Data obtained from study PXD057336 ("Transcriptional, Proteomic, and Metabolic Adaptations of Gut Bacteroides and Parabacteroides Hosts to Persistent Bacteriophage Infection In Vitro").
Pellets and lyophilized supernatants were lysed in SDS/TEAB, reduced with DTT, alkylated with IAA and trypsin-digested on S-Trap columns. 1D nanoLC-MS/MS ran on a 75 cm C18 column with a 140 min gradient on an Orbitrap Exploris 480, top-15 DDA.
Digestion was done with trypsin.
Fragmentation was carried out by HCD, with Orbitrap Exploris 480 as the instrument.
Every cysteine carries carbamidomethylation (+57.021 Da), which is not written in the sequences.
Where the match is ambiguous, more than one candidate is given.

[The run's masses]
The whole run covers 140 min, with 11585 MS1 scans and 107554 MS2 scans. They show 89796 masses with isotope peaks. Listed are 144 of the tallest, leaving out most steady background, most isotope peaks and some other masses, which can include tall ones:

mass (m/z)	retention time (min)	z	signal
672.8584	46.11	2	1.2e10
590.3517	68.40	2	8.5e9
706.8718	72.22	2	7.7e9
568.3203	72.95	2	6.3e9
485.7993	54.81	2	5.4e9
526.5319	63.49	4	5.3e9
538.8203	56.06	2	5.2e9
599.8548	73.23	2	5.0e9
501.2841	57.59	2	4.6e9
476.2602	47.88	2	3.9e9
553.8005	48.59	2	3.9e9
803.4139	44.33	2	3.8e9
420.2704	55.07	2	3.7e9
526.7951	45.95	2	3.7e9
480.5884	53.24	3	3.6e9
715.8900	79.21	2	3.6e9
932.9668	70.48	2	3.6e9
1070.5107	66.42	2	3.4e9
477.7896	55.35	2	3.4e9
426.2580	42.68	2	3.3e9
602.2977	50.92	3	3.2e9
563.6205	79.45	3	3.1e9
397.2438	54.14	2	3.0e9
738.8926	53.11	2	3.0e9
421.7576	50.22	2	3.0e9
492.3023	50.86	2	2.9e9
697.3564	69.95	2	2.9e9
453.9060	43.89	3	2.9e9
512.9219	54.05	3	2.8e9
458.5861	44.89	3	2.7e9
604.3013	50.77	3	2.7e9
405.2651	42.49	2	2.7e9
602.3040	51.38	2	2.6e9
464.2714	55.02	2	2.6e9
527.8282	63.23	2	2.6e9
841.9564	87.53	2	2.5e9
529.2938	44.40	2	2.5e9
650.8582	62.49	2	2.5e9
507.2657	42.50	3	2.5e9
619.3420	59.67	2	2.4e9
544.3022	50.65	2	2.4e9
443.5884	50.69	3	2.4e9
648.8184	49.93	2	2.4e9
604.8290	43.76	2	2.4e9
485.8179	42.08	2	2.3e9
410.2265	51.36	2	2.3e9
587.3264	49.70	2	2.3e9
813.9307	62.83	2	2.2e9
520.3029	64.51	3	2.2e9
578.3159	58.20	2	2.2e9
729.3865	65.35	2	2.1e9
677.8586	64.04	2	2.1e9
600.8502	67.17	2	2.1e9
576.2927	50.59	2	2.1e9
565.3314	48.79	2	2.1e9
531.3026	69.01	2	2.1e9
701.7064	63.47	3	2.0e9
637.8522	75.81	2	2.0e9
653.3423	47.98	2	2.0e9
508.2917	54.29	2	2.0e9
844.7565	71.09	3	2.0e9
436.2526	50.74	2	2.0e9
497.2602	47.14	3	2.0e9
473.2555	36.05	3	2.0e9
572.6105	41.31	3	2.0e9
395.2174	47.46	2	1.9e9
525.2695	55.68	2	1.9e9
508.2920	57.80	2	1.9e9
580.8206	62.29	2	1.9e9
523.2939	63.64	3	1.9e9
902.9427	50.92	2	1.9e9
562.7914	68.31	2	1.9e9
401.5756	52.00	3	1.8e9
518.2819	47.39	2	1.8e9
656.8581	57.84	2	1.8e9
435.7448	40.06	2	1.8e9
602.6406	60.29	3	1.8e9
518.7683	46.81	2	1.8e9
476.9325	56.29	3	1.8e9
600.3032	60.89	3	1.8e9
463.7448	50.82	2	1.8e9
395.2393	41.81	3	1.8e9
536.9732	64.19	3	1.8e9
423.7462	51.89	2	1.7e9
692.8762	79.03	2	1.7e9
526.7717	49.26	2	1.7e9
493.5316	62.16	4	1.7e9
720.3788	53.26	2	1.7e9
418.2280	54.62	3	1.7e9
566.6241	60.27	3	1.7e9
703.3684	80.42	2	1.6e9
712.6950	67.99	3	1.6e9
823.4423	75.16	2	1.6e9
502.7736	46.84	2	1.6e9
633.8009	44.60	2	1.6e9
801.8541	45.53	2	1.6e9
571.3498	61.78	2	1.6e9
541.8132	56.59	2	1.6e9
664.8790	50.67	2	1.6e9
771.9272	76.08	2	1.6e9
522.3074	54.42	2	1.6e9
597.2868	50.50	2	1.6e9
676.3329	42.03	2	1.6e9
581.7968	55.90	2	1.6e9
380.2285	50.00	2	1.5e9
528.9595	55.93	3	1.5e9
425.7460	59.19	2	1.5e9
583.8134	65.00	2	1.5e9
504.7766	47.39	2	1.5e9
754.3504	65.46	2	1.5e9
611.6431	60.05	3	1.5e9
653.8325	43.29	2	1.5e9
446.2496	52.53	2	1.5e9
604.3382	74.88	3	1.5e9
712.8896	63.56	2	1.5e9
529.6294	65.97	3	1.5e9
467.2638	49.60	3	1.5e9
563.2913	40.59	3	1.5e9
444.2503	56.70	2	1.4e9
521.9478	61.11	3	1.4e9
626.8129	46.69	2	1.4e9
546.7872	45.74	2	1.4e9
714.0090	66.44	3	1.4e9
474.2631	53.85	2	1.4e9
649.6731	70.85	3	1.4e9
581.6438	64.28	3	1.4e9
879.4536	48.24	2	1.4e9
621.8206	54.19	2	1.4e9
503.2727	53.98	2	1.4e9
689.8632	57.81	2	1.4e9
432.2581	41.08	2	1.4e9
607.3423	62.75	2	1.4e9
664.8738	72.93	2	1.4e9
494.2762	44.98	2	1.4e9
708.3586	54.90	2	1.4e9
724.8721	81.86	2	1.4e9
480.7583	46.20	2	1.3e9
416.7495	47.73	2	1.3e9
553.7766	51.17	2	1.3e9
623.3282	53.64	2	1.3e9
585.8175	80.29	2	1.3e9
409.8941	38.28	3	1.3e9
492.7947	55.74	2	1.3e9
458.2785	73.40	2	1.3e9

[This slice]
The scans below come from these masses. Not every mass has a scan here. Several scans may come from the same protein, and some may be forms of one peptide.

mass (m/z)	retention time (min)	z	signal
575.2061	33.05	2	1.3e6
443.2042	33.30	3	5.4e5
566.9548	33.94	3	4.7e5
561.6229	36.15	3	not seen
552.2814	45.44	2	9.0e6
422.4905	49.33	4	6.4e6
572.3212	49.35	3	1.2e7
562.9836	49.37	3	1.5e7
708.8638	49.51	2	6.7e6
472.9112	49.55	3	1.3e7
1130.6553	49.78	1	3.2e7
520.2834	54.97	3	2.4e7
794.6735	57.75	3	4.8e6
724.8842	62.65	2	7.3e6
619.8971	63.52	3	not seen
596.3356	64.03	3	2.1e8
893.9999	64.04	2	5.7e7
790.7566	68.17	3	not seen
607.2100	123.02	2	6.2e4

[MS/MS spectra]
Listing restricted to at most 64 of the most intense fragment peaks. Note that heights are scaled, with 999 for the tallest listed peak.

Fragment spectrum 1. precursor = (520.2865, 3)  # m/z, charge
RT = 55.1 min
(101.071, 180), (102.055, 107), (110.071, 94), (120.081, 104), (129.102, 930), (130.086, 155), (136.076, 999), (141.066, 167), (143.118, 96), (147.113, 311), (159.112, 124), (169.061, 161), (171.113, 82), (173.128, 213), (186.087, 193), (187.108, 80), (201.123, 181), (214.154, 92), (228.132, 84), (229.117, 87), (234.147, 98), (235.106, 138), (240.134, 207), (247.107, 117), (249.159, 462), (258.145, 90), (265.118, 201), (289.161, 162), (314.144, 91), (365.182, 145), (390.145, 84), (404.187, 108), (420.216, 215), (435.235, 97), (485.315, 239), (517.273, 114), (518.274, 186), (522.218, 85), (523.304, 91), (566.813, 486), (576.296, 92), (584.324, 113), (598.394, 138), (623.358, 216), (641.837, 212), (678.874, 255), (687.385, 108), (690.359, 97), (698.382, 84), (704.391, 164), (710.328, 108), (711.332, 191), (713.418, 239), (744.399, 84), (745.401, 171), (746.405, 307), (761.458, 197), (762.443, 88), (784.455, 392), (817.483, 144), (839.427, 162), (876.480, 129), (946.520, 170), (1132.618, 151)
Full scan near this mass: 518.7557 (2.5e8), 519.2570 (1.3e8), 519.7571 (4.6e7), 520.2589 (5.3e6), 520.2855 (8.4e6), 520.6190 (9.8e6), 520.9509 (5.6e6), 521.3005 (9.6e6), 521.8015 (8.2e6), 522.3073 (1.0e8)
Annotated peaks: y1 +K = 147.11, y2 +S = 234.15, y5 +NDL = 576.30, y6 +K = 704.39, y7 +I = 817.48, y8 +E = 946.52, y9 2+ +V = 523.30, y10 +S = 1132.62, y10 2+ = 566.81, y11 2+ +I = 623.36, y12 2+ +Q = 687.39, y13 2+ +N = 744.40, b2 +AN = 186.09, b3 +Q = 314.14, y1-H2O = 129.10, y1-NH3 = 130.09, y12-NH3 2+ = 678.87, b2-NH3 = 169.06, imm(Q) = 101.07, imm(E) = 102.06
Top candidate: ANQISVEIKNDLSK (99%)

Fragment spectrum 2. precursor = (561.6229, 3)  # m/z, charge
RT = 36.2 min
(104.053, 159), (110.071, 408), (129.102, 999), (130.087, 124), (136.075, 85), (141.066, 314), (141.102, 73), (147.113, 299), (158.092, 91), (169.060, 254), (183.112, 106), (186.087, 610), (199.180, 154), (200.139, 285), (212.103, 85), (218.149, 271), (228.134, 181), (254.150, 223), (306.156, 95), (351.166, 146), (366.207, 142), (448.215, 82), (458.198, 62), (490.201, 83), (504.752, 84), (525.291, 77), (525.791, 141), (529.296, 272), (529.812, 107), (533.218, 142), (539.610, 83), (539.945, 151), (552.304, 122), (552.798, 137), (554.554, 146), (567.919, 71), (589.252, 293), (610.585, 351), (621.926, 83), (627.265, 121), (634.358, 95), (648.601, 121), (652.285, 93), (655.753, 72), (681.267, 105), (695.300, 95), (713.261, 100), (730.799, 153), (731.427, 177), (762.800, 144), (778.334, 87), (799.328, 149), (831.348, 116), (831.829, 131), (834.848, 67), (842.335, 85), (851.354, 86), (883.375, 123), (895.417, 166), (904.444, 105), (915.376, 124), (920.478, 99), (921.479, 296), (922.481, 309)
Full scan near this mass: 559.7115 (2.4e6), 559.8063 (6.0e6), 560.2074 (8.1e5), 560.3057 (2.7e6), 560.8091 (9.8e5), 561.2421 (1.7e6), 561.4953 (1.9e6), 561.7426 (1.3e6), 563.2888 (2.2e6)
Annotated peaks: y6 = 634.36, y7 2+ +P = 366.21, y1-NH3 = 158.09, imm(M) = 104.05, imm(Y) = 136.08
Top candidate: MDYKKTNAPGTTVTR (60%)

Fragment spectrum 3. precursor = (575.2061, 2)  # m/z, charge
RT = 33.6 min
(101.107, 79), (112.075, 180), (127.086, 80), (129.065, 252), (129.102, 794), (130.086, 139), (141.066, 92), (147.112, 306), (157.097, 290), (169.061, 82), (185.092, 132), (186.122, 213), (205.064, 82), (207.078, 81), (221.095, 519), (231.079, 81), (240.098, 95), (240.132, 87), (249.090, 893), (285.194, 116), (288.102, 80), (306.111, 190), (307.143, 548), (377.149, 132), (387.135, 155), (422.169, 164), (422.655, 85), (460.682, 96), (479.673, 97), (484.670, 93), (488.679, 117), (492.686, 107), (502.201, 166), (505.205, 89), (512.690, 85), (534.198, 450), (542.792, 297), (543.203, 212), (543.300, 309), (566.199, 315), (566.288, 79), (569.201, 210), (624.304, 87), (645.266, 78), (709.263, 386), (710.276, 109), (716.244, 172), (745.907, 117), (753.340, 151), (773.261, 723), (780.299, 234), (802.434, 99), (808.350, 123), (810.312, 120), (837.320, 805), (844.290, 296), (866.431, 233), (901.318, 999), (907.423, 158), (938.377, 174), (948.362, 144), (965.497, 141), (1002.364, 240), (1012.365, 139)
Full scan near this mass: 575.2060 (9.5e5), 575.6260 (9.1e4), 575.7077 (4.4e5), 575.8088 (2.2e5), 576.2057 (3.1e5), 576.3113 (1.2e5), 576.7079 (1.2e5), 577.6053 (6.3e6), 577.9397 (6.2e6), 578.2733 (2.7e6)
Annotated peaks: y7 = 710.28, y9-H2O = 1002.36, parent-H2O 2+ = 566.20
Top candidate: EYM(ox)ATM(ox)GDEA (30%)
Probably mixed in: GKVIEGM(ox)SVSK, charge 2, m/z 575.81; its peaks: y1 = 147.11, b2 = 186.12, b3 = 285.19, y6 = 624.30, y7 = 753.34, y8 = 866.43, y9 = 965.50

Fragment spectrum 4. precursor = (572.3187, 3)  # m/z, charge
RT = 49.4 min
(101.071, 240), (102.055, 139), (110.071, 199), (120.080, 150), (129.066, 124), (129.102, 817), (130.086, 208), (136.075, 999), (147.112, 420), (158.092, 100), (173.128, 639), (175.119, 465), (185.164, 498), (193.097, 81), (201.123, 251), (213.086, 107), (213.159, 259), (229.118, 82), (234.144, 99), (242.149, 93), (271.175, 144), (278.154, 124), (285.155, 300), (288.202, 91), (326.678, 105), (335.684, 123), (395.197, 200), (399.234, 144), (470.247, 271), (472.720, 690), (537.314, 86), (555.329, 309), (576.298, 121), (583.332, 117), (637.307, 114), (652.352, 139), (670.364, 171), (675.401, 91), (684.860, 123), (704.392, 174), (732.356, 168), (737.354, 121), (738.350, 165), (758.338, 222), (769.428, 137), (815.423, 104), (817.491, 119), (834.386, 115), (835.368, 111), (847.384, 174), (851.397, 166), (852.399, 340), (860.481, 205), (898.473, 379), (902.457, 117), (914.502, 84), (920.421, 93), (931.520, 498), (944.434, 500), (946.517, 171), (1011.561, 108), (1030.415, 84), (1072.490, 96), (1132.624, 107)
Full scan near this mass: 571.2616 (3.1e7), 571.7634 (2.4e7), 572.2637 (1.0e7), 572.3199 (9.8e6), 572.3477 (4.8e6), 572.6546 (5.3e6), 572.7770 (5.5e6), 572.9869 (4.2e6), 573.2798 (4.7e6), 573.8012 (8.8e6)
Relative to scan 1, this peptide measures about 156.10 Da heavier. Shared peaks include that scan's y1, y2, y5, y6, y8 and y10. Moved by the same mass: scan 1's b3 to 470.25 (b4 here).
Annotated peaks: y1 +K = 147.11, y2 +S = 234.14, y5 +NDL = 576.30, y6 +K = 704.39, y8 +EI = 946.52, y10 +SV = 1132.62, b4 = 470.25, b5 +I = 583.33, b6 +S = 670.36, b6 2+ = 335.68, b7 +V = 769.43, b8 +E = 898.47, b9 +I = 1011.56, b12 2+ +KND = 684.86, y1-H2O = 129.10, y1-NH3 = 130.09, b6-H2O = 652.35, b6-H2O 2+ = 326.68, imm(Q) = 101.07, imm(E) = 102.06
Top candidate: RANQISVEIKNDLSK (99%)

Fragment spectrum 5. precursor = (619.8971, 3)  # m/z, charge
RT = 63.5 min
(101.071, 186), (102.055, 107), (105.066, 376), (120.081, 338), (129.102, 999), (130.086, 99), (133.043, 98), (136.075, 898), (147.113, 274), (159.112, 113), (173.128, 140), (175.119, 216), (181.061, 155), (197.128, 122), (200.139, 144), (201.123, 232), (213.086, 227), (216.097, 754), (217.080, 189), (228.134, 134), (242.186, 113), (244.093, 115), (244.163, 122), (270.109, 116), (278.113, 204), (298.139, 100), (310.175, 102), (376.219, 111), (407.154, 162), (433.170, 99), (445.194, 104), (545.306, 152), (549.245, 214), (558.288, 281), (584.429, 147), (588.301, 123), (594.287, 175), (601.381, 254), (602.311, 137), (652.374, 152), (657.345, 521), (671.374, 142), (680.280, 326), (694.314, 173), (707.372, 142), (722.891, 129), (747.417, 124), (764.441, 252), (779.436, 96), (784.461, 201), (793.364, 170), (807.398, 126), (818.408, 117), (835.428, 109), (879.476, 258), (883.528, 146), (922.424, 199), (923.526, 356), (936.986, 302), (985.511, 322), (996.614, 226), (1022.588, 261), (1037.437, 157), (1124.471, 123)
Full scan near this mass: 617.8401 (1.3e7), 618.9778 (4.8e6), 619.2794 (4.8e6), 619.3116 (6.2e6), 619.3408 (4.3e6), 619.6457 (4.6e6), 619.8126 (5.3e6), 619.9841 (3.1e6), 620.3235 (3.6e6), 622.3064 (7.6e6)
Annotated peaks: nothing assigned
Top candidate: not identified
Seems to contain ions of: KLLVILPEANK, charge 2, m/z 619.40; its peaks: y1 = 147.11, b2 = 242.19, y5 = 558.29, y6 = 671.37, y7 = 784.46, y8 = 883.53, y9 = 996.61

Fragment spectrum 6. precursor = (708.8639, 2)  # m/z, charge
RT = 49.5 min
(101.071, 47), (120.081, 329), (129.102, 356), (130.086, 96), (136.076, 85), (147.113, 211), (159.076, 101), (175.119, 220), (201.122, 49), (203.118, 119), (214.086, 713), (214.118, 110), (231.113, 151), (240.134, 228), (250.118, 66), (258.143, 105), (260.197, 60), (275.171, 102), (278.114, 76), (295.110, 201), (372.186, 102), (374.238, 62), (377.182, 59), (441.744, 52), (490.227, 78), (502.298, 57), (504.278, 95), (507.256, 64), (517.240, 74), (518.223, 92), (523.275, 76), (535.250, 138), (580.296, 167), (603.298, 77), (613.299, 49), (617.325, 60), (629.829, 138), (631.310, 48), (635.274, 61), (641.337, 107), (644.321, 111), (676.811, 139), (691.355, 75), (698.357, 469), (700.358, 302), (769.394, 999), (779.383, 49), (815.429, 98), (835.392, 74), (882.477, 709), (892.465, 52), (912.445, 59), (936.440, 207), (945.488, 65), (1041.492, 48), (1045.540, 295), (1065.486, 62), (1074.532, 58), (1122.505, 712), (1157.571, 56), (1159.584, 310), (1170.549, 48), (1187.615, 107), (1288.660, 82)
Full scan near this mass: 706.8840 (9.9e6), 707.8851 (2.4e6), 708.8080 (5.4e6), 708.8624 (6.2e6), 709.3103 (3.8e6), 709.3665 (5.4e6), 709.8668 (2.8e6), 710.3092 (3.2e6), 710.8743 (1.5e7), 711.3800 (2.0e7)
Annotated peaks: y1 +R = 175.12, y4 +TLD = 504.28, y5 +H = 641.34, y6 +G = 698.36, y7 +A = 769.39, y8 +I = 882.48, y8 2+ = 441.74, y9 +Y = 1045.54, y9 2+ = 523.28, y10 +N = 1159.58, y10 2+ = 580.30, y11 2+ +V = 629.83, b2 +GT = 159.08, b3 +V = 258.14, b4 +N = 372.19, b5 +Y = 535.25, b3-H2O = 240.13, b5-H2O = 517.24, b5-NH3 = 518.22, b6-NH3 = 631.31, b12-NH3 2+ = 613.30, a5 = 507.26, int(TV) = 201.12, int(VN) = 214.12, int(NY-CO) = 250.12, int(NY) = 278.11, int(VNY) = 377.18, imm(Y) = 136.08
Top candidate: GTVNYIAGHTLDR (99%)
Probably mixed in: KTLEEAGAEVELK, charge 2, m/z 708.88; its peaks: y1 = 147.11, y2 = 260.20, y9 = 945.49, y10 = 1074.53, b11 = 1157.57, y11 = 1187.62, y12 = 1288.66

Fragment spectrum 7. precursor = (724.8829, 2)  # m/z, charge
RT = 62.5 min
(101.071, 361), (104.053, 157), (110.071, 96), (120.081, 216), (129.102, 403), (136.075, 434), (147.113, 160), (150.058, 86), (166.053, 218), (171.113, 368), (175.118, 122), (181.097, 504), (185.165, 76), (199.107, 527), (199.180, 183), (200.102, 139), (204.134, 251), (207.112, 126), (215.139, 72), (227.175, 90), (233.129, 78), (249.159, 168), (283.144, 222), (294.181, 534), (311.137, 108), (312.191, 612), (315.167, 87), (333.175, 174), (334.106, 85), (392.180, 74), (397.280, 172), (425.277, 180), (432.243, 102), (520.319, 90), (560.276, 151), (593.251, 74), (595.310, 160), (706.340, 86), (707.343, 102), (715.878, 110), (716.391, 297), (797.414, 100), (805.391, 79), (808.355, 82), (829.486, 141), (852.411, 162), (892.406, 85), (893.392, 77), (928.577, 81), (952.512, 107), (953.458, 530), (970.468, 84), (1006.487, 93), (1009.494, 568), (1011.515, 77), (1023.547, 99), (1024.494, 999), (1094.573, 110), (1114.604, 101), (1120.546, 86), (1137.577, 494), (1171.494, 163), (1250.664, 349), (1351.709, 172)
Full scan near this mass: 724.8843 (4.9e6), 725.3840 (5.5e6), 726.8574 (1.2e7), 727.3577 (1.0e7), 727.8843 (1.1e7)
Annotated peaks: y1 +K = 147.11, y2 +G = 204.13, y3 +E = 333.18, y4 +V = 432.24, y5 +Y = 595.31, y7 +QE = 852.41, y8 +T = 953.46, y9 +A = 1024.49, y10 +I = 1137.58, y11 +L = 1250.66, y12 +T = 1351.71, b2 +PT = 199.11, b3 +L = 312.19, b4 +I = 425.28, y1-H2O = 129.10, y3-H2O = 315.17, y6-H2O = 706.34, y9-H2O = 1006.49, y10-NH3 = 1120.55, b2-H2O = 181.10, b3-H2O = 294.18, a2 = 171.11, a4 = 397.28, parent-H2O 2+ = 715.88, int(LI-CO) = 199.18, int(TL) = 215.14, int(LI) = 227.18, int(EYV) = 392.18, imm(Q) = 101.07, imm(Y) = 136.08
Top candidate: PTLIATQEYVEGK (99%)

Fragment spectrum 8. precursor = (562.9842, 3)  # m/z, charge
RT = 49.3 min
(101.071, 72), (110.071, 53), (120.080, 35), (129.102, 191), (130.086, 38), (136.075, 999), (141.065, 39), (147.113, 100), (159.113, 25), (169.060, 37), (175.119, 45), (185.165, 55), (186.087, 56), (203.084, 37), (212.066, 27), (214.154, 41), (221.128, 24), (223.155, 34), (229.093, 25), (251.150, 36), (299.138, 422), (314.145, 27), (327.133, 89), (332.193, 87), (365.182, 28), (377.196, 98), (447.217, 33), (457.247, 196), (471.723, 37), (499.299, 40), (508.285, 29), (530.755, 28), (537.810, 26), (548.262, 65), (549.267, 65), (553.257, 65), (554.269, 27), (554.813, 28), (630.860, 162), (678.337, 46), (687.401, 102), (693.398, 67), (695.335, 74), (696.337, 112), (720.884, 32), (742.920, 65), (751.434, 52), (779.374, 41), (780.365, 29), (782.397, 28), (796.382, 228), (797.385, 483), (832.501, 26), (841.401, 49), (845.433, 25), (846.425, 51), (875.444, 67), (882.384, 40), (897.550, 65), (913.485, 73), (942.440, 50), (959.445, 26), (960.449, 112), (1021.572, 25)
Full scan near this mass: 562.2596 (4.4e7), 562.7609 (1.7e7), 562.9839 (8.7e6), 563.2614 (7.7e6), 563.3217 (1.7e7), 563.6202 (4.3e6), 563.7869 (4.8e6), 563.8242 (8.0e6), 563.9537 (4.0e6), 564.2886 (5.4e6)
Against scan 1, this peptide measures about 128.09 Da heavier. The peaks in common include scan 1's b2, b3 and y1. Shifted by that mass, divided by the ion's charge: that scan's y10 2+ to 630.86 (y11 2+ here), y11 2+ to 687.40 (y12 2+ here), y12 2+ to 751.43 (y13 2+ here).
Annotated peaks: y1 +K = 147.11, y9 2+ = 537.81, y11 2+ +SV = 630.86, y12 2+ +I = 687.40, y13 2+ +Q = 751.43, b2 +AN = 186.09, b3 +Q = 314.15, y1-H2O = 129.10, y1-NH3 = 130.09, y13-NH3 2+ = 742.92, b2-NH3 = 169.06, imm(Q) = 101.07
Top candidate: ANQISVEIKNDLSKK (90%)
Probably mixed in: YYTFTDGQK, charge 2, m/z 561.76; its peaks: b2 = 327.13, y3 = 332.19, y4 = 447.22, y6 = 695.34, y7 = 796.38, y8 = 959.45

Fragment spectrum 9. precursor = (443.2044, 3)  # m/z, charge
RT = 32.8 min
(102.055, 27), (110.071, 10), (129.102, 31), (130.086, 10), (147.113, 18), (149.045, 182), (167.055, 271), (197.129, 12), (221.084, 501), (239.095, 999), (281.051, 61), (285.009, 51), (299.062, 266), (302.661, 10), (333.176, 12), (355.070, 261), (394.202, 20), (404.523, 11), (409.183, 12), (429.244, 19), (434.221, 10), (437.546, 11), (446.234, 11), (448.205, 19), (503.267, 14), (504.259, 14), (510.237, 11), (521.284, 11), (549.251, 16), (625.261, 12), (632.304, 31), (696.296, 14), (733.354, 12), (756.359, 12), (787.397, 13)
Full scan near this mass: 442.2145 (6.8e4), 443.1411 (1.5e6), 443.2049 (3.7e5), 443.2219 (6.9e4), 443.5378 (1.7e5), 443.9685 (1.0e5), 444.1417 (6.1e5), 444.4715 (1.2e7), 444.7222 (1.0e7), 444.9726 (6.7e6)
Annotated peaks: y1 +K = 147.11, y3 +AD = 333.18, y4 +D = 448.21, y5 +T = 549.25, y6 +M(ox) = 696.30, b4 = 504.26, b5 +Q = 632.30, y1-H2O = 129.10, y1-NH3 = 130.09, imm(E) = 102.06
Top candidate: ARFEQM(ox)TDADK (90%)

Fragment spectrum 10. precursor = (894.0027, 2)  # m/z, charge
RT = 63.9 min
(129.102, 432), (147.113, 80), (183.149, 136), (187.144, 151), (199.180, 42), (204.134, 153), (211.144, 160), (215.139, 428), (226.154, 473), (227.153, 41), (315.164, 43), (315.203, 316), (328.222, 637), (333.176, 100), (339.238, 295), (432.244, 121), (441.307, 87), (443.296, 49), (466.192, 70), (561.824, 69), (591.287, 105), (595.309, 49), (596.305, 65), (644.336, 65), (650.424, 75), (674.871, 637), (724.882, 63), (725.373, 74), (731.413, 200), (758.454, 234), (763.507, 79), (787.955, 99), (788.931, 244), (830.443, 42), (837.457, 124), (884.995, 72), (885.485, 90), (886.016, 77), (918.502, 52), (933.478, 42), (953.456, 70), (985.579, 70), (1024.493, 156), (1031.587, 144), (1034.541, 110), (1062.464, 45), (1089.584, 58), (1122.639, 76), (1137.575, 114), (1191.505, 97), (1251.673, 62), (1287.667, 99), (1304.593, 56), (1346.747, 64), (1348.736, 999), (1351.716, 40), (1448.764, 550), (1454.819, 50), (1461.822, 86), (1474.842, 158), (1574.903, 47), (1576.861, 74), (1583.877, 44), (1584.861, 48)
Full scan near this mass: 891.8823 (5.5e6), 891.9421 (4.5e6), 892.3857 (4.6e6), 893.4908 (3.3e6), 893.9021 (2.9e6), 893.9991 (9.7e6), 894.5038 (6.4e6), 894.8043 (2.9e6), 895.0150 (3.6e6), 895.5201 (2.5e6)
Compared with scan 7, the neutral mass is about 338.24 Da heavier. The peaks in common include that scan's y2, y3, y4, y5, y8, y9, y10 and y12. Shifted by that mass: that scan's b3 to 650.42 (b6 here), b4 to 763.51 (b7 here).
Annotated peaks: y1 +K = 147.11, y2 +G = 204.13, y3 +E = 333.18, y4 +V = 432.24, y5 +Y = 595.31, y8 +TQE = 953.46, y9 +A = 1024.49, y10 +I = 1137.58, y12 +TL = 1351.72, y13 +P = 1448.76, y13 2+ = 724.88, y14 +K = 1576.86, y14 2+ = 788.93, y15 2+ +P = 837.46, b2 +LP = 211.14, b3 +K = 339.24, b6 +PTL = 650.42, b7 +I = 763.51, b13 = 1454.82, b14 +E = 1583.88, y1-H2O = 129.10, y3-H2O = 315.16, a2 = 183.15, parent-H2O 2+ = 885.00, parent-NH3 2+ = 885.49, int(TLI) = 328.22
Top candidate: LPKPTLIATQEYVEGK (99%)

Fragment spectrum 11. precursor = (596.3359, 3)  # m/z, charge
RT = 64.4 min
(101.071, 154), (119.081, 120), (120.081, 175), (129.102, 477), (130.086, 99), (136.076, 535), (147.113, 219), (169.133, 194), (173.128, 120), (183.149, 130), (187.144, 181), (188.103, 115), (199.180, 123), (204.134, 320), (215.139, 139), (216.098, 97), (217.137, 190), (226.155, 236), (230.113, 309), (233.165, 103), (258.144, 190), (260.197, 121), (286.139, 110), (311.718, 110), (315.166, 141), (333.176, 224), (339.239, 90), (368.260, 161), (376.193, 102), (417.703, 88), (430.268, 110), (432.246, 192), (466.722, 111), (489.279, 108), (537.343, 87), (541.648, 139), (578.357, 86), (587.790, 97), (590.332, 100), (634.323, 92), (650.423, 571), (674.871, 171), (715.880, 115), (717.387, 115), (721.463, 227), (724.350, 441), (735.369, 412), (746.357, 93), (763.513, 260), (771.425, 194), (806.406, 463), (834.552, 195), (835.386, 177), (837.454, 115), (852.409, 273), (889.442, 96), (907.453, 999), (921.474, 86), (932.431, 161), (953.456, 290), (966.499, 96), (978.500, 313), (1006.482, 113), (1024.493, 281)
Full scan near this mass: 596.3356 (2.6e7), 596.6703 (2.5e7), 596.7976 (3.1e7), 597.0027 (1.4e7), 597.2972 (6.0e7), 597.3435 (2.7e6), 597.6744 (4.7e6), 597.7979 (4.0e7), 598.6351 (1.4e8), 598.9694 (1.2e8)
The same neutral mass as scan 10, at another charge. Shared peaks include that scan's b7, y1, y2, y3, y4, y8, y9 and y15 2+.
Annotated peaks: y1 +K = 147.11, y2 +G = 204.13, y3 +E = 333.18, y4 +V = 432.25, y6 +EY = 724.35, y7 +Q = 852.41, y8 +T = 953.46, y9 +A = 1024.49, y15 2+ = 837.45, b3 +LPK = 339.24, b5 +PT = 537.34, b6 +L = 650.42, b7 +I = 763.51, y1-H2O = 129.10, y1-NH3 = 130.09, y3-H2O = 315.17, y7-NH3 = 835.39, y7-H2O 2+ = 417.70, y9-H2O = 1006.48, y13-H2O 2+ = 715.88, a2 = 183.15, parent-H2O 3+ = 590.33, imm(Q) = 101.07, imm(Y) = 136.08
Top candidate: LPKPTLIATQEYVEGK (99%)
Probably mixed in: DGITATQMDIK, charge 2, m/z 596.80; its peaks: y2 = 260.20, b3 = 286.14, y5 = 634.32, y6 = 735.37, y7 = 806.41, y8 = 907.45

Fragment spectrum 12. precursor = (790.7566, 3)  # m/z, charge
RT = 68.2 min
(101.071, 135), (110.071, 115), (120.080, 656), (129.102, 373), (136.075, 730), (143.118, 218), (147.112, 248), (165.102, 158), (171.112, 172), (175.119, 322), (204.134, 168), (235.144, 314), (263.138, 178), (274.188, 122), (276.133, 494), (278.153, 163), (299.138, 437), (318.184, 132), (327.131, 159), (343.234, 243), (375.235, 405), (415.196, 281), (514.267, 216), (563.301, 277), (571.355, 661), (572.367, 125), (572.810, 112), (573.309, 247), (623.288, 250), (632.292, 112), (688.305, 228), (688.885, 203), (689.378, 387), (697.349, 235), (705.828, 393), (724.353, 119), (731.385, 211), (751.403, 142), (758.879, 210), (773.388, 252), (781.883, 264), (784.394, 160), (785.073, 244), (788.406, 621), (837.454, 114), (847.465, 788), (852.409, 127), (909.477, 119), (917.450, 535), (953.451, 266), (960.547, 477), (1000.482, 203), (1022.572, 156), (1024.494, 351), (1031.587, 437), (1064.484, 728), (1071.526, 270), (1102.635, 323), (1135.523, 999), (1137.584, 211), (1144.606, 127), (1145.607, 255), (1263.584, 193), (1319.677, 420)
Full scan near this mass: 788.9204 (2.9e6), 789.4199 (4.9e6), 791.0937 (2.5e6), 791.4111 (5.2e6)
Compared with scan 10, the neutral mass is about 583.26 Da heavier. Shared peaks include scan 10's y1, y2, y8, y9, y10 and y15 2+.
Annotated peaks: y1 +K = 147.11, y2 +G = 204.13, y6 = 724.35, y7 +Q = 852.41, y8 +T = 953.45, y9 +A = 1024.49, y10 +I = 1137.58, y15 2+ = 837.45, y18 2+ +EKL = 1022.57, b2 +YY = 327.13, b5 +EKL = 697.35, y1-H2O = 129.10, a2 = 299.14, parent-NH3 3+ = 785.07, imm(Q) = 101.07, imm(Y) = 136.08
Top candidate: YYEKLPKPTLIATQEYVEGK (90%)
Probably mixed in: GIFQAM(ox)EGCPVTVR, charge 2, m/z 790.88; its peaks: b2 = 171.11, y1 = 175.12, y2 = 274.19, y3 = 375.24, y5 = 571.36, y6 = 731.39, y7 = 788.41, y8 = 917.45, y9 = 1064.48, y10 = 1135.52, y11 = 1263.58

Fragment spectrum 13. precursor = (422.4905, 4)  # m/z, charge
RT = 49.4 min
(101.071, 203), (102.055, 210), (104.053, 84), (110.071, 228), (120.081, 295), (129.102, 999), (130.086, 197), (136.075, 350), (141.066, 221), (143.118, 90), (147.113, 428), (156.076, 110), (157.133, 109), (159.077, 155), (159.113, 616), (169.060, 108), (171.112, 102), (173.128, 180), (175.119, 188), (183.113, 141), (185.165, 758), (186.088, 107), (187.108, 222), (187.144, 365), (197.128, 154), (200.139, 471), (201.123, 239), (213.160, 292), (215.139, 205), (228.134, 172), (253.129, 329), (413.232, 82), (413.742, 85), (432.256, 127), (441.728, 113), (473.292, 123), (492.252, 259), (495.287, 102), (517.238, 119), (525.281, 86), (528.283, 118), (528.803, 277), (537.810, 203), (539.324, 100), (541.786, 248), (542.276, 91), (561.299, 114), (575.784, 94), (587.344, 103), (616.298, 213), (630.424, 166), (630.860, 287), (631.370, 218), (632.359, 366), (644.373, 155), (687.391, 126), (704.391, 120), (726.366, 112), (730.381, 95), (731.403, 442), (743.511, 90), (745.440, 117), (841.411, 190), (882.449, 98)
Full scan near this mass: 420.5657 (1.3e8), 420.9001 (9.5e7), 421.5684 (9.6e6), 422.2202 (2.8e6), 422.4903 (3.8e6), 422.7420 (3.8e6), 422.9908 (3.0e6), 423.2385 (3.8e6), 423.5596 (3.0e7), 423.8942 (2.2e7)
Same neutral mass as scan 8, in a different charge state and at about the same time. Shared peaks include that scan's b2, y1, y9 2+ and y11 2+.
Annotated peaks: y1 +K = 147.11, y4 3+ +LSK = 159.11, y6 +ND = 704.39, y8 2+ +IK = 473.29, y9 2+ +E = 537.81, y10 2+ +V = 587.34, y11 2+ +S = 630.86, b2 +AN = 186.09, y1-H2O = 129.10, y1-NH3 = 130.09, y9-H2O 2+ = 528.80, b2-NH3 = 169.06, imm(Q) = 101.07, imm(E) = 102.06
Top candidate: ANQISVEIKNDLSKK (99%)

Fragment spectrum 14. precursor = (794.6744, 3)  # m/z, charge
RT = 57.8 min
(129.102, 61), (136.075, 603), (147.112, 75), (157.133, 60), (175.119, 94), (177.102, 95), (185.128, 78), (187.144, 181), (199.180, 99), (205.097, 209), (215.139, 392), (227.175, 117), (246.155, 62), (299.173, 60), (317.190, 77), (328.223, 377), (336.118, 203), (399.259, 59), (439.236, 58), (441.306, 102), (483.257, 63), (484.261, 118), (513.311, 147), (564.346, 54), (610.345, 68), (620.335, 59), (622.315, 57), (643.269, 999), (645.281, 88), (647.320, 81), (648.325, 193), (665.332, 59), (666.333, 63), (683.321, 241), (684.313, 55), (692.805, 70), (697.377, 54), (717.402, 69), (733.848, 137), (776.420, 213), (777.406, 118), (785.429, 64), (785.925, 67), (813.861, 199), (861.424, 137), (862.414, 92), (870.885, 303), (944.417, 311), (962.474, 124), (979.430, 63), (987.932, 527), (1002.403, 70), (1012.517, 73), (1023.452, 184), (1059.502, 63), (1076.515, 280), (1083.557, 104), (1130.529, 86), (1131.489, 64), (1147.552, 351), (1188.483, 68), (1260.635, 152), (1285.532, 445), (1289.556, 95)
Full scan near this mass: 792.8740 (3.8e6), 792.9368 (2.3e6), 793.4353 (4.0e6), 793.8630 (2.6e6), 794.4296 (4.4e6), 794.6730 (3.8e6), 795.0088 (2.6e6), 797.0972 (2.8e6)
Annotated peaks: y1 +R = 175.12, y6 = 717.40, y12 2+ = 683.32, y13 2+ +T = 733.85, y14 2+ +C = 813.86, y15 2+ +N = 870.89, y16 2+ +F = 944.42, y17 2+ +S = 987.93, y18 2+ +A = 1023.45, b3 +GDY = 336.12, imm(Y) = 136.08
Top candidate: GDYASFNCTPYTGDDAESVRR selected as M+1 (90%)

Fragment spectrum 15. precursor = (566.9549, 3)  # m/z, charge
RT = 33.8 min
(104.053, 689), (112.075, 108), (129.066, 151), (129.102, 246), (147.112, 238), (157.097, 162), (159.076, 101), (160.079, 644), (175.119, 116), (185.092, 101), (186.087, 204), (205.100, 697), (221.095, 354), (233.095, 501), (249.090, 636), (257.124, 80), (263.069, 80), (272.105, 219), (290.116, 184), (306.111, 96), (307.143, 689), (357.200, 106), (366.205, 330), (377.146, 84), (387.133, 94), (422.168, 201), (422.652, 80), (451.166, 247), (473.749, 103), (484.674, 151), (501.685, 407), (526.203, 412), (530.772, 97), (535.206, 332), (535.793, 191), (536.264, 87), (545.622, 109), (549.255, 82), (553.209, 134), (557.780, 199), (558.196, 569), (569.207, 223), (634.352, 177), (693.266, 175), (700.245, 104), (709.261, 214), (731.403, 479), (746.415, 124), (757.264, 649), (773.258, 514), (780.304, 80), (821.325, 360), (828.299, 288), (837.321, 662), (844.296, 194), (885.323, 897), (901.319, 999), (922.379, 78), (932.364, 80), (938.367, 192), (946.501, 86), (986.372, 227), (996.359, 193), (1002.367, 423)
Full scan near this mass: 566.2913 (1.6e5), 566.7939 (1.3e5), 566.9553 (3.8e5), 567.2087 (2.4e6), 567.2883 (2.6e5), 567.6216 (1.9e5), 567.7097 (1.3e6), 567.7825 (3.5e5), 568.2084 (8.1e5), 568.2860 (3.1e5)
Annotated peaks: y1 +R = 175.12, y6 = 634.35, y7 +P = 731.40, y7 2+ = 366.21, b2 +M(ox)D = 263.07, y7-H2O 2+ = 357.20, parent-CH4SO 3+ = 545.62, imm(M) = 104.05
Top candidate: M(ox)DYKKTNAPGTTVTR (90%)
Probably mixed in: M(ox)TGAGMM(ox)DCK, charge 2, m/z 567.21; its peaks: y1 = 147.11, b2 = 249.09, b3 = 306.11, y2 = 307.14, b4 = 377.15, y3 = 422.17, y4 = 569.21, y5 = 700.25, y6 = 757.26, y7 = 828.30, y8 = 885.32, y9 = 986.37

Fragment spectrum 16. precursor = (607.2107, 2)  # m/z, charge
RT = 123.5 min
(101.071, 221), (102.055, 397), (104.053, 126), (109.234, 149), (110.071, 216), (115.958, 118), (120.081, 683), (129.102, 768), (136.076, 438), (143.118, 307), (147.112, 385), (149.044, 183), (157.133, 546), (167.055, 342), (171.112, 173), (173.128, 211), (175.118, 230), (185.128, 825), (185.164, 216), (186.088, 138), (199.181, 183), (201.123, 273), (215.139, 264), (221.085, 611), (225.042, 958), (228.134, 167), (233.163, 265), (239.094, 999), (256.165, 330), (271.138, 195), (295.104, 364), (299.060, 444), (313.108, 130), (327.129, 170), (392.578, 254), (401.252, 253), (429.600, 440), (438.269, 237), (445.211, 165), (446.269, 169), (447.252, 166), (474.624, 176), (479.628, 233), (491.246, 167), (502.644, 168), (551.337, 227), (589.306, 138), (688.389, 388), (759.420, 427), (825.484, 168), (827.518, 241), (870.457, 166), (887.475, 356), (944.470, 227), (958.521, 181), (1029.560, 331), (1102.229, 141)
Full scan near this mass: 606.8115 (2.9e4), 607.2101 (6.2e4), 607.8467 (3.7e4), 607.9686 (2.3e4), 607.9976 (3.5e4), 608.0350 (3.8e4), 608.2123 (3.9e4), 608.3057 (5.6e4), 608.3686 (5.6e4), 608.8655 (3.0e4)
Annotated peaks: nothing assigned
Top candidate: no reliable match
Seems to contain ions of: LAAAQAAIEDLK, charge 2, m/z 607.34; its peaks: y1 = 147.11, b2 = 185.13, b3 = 256.17, y6 = 688.39, y7 = 759.42, y9 = 958.52, y10 = 1029.56

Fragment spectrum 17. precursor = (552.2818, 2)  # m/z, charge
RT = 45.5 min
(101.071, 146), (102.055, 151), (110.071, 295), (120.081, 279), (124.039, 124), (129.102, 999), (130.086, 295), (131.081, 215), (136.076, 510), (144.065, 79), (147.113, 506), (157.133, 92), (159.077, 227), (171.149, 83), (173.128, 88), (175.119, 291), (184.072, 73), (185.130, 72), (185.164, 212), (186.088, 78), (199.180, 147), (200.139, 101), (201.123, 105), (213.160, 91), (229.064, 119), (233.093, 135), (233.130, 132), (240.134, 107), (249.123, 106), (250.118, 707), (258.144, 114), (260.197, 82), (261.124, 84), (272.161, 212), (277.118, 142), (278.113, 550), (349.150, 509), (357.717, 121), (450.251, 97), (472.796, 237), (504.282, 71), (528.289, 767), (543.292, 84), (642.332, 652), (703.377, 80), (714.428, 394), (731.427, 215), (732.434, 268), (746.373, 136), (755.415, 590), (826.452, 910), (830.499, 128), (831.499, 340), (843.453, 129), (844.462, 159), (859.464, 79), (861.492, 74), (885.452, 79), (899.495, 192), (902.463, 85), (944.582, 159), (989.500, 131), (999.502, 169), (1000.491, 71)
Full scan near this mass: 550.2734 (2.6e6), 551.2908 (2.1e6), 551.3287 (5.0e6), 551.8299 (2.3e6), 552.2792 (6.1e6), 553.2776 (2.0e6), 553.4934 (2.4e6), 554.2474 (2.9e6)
Annotated peaks: y1 +R = 175.12, y5 = 528.29, y6 +N = 642.33, y7 +L = 755.42, y8 +A = 826.45, b2 +NY = 278.11, b3 +A = 349.15, a2 = 250.12, int(PAA) = 240.13, imm(Y) = 136.08
Top candidate: NYALNPAANR (99%)

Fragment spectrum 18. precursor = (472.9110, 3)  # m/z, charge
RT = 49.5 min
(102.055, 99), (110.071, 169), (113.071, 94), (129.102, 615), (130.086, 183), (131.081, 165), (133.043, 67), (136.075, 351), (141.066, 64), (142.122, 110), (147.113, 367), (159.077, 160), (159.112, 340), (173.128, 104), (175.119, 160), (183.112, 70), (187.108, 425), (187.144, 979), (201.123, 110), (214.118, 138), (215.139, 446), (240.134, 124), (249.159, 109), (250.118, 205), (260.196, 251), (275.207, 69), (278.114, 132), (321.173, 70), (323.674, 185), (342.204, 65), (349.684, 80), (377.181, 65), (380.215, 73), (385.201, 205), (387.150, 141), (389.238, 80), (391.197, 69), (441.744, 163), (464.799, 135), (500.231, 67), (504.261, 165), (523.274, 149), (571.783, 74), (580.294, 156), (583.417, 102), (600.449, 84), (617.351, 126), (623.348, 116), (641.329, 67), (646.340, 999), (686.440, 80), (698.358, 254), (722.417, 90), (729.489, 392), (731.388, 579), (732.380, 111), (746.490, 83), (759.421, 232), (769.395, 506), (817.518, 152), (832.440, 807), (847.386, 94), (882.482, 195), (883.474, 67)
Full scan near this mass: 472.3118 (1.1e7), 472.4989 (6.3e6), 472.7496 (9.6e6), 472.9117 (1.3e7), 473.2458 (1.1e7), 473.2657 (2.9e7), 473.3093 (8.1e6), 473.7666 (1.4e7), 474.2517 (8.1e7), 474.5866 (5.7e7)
Same neutral mass as scan 6, at another charge and at about the same time. The peaks in common include scan 6's y1, y5, y6, y7, y8, y8 2+, y9 2+ and y10 2+.
Annotated peaks: y1 +R = 175.12, y5 = 641.33, y5 2+ = 321.17, y6 +G = 698.36, y6 2+ = 349.68, y7 +A = 769.40, y7 2+ = 385.20, y8 +I = 882.48, y8 2+ = 441.74, y9 2+ +Y = 523.27, y10 2+ +N = 580.29, b2 +GT = 159.08, y10-NH3 2+ = 571.78, b2-H2O = 141.07, b3-H2O = 240.13, a2 = 131.08, int(VNY) = 377.18, int(NYI) = 391.20, imm(H) = 110.07, imm(Y) = 136.08
Top candidate: GTVNYIAGHTLDR (99%)

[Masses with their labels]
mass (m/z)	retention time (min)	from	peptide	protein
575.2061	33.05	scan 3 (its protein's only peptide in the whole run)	EYM(ox)ATM(ox)GDEA (only a guess)	Secretion protein (A0A7K0GU16), if the peptide is right (rests on one peptide)
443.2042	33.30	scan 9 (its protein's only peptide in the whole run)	ARFEQM(ox)TDADK	uxuA (rests on one peptide)
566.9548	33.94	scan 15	M(ox)DYKKTNAPGTTVTR	RNA polymerase Rpb6 (A0A3E4I3E9)
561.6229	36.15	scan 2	MDYKKTNAPGTTVTR (uncertain)	RNA polymerase Rpb6 (A0A3E4I3E9), if the peptide is right
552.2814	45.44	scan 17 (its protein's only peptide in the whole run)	NYALNPAANR	Pentapeptide repeats (8 copies) (A0A6N2XKH1) (rests on one peptide)
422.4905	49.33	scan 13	ANQISVEIKNDLSKK	RNA polymerase Rpb6 (A0A3E4I3E9)
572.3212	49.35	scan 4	RANQISVEIKNDLSK	RNA polymerase Rpb6 (A0A3E4I3E9)
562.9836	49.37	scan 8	ANQISVEIKNDLSKK	RNA polymerase Rpb6 (A0A3E4I3E9)
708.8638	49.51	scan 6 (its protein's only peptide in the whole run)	GTVNYIAGHTLDR	pgeF (rests on one peptide)
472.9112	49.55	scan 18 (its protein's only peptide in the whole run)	GTVNYIAGHTLDR	pgeF (rests on one peptide)
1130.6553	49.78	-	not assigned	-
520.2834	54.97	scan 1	ANQISVEIKNDLSK	RNA polymerase Rpb6 (A0A3E4I3E9)
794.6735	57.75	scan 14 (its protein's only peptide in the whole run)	GDYASFNCTPYTGDDAESVRR selected as M+1	pgeF (rests on one peptide)
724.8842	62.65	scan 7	PTLIATQEYVEGK	RNA polymerase Rpb6 (A0A3E4I3E9)
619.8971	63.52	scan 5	not assigned	-
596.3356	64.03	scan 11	LPKPTLIATQEYVEGK	RNA polymerase Rpb6 (A0A3E4I3E9)
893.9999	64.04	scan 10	LPKPTLIATQEYVEGK	RNA polymerase Rpb6 (A0A3E4I3E9)
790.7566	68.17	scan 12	YYEKLPKPTLIATQEYVEGK	RNA polymerase Rpb6 (A0A3E4I3E9)
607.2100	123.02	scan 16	not assigned	-

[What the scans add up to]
- Scans 1, 4, 7, 8, 10, 11, 12, 13 and 15: 7 peptides of RNA polymerase Rpb6 (DWX27_09650, A0A3E4I3E9, Bacteroides intestinalis). These scans cover residues 1-15, 37-52 and 78-97 of its 111 residues. Scan 2 may belong here too.
- Scans 6, 14 and 18: 2 peptides of Purine nucleoside phosphorylase (pgeF, A0AB37MBS0, Bacteroides intestinalis). These scans cover residues 36-56 and 146-158 of its 273 residues.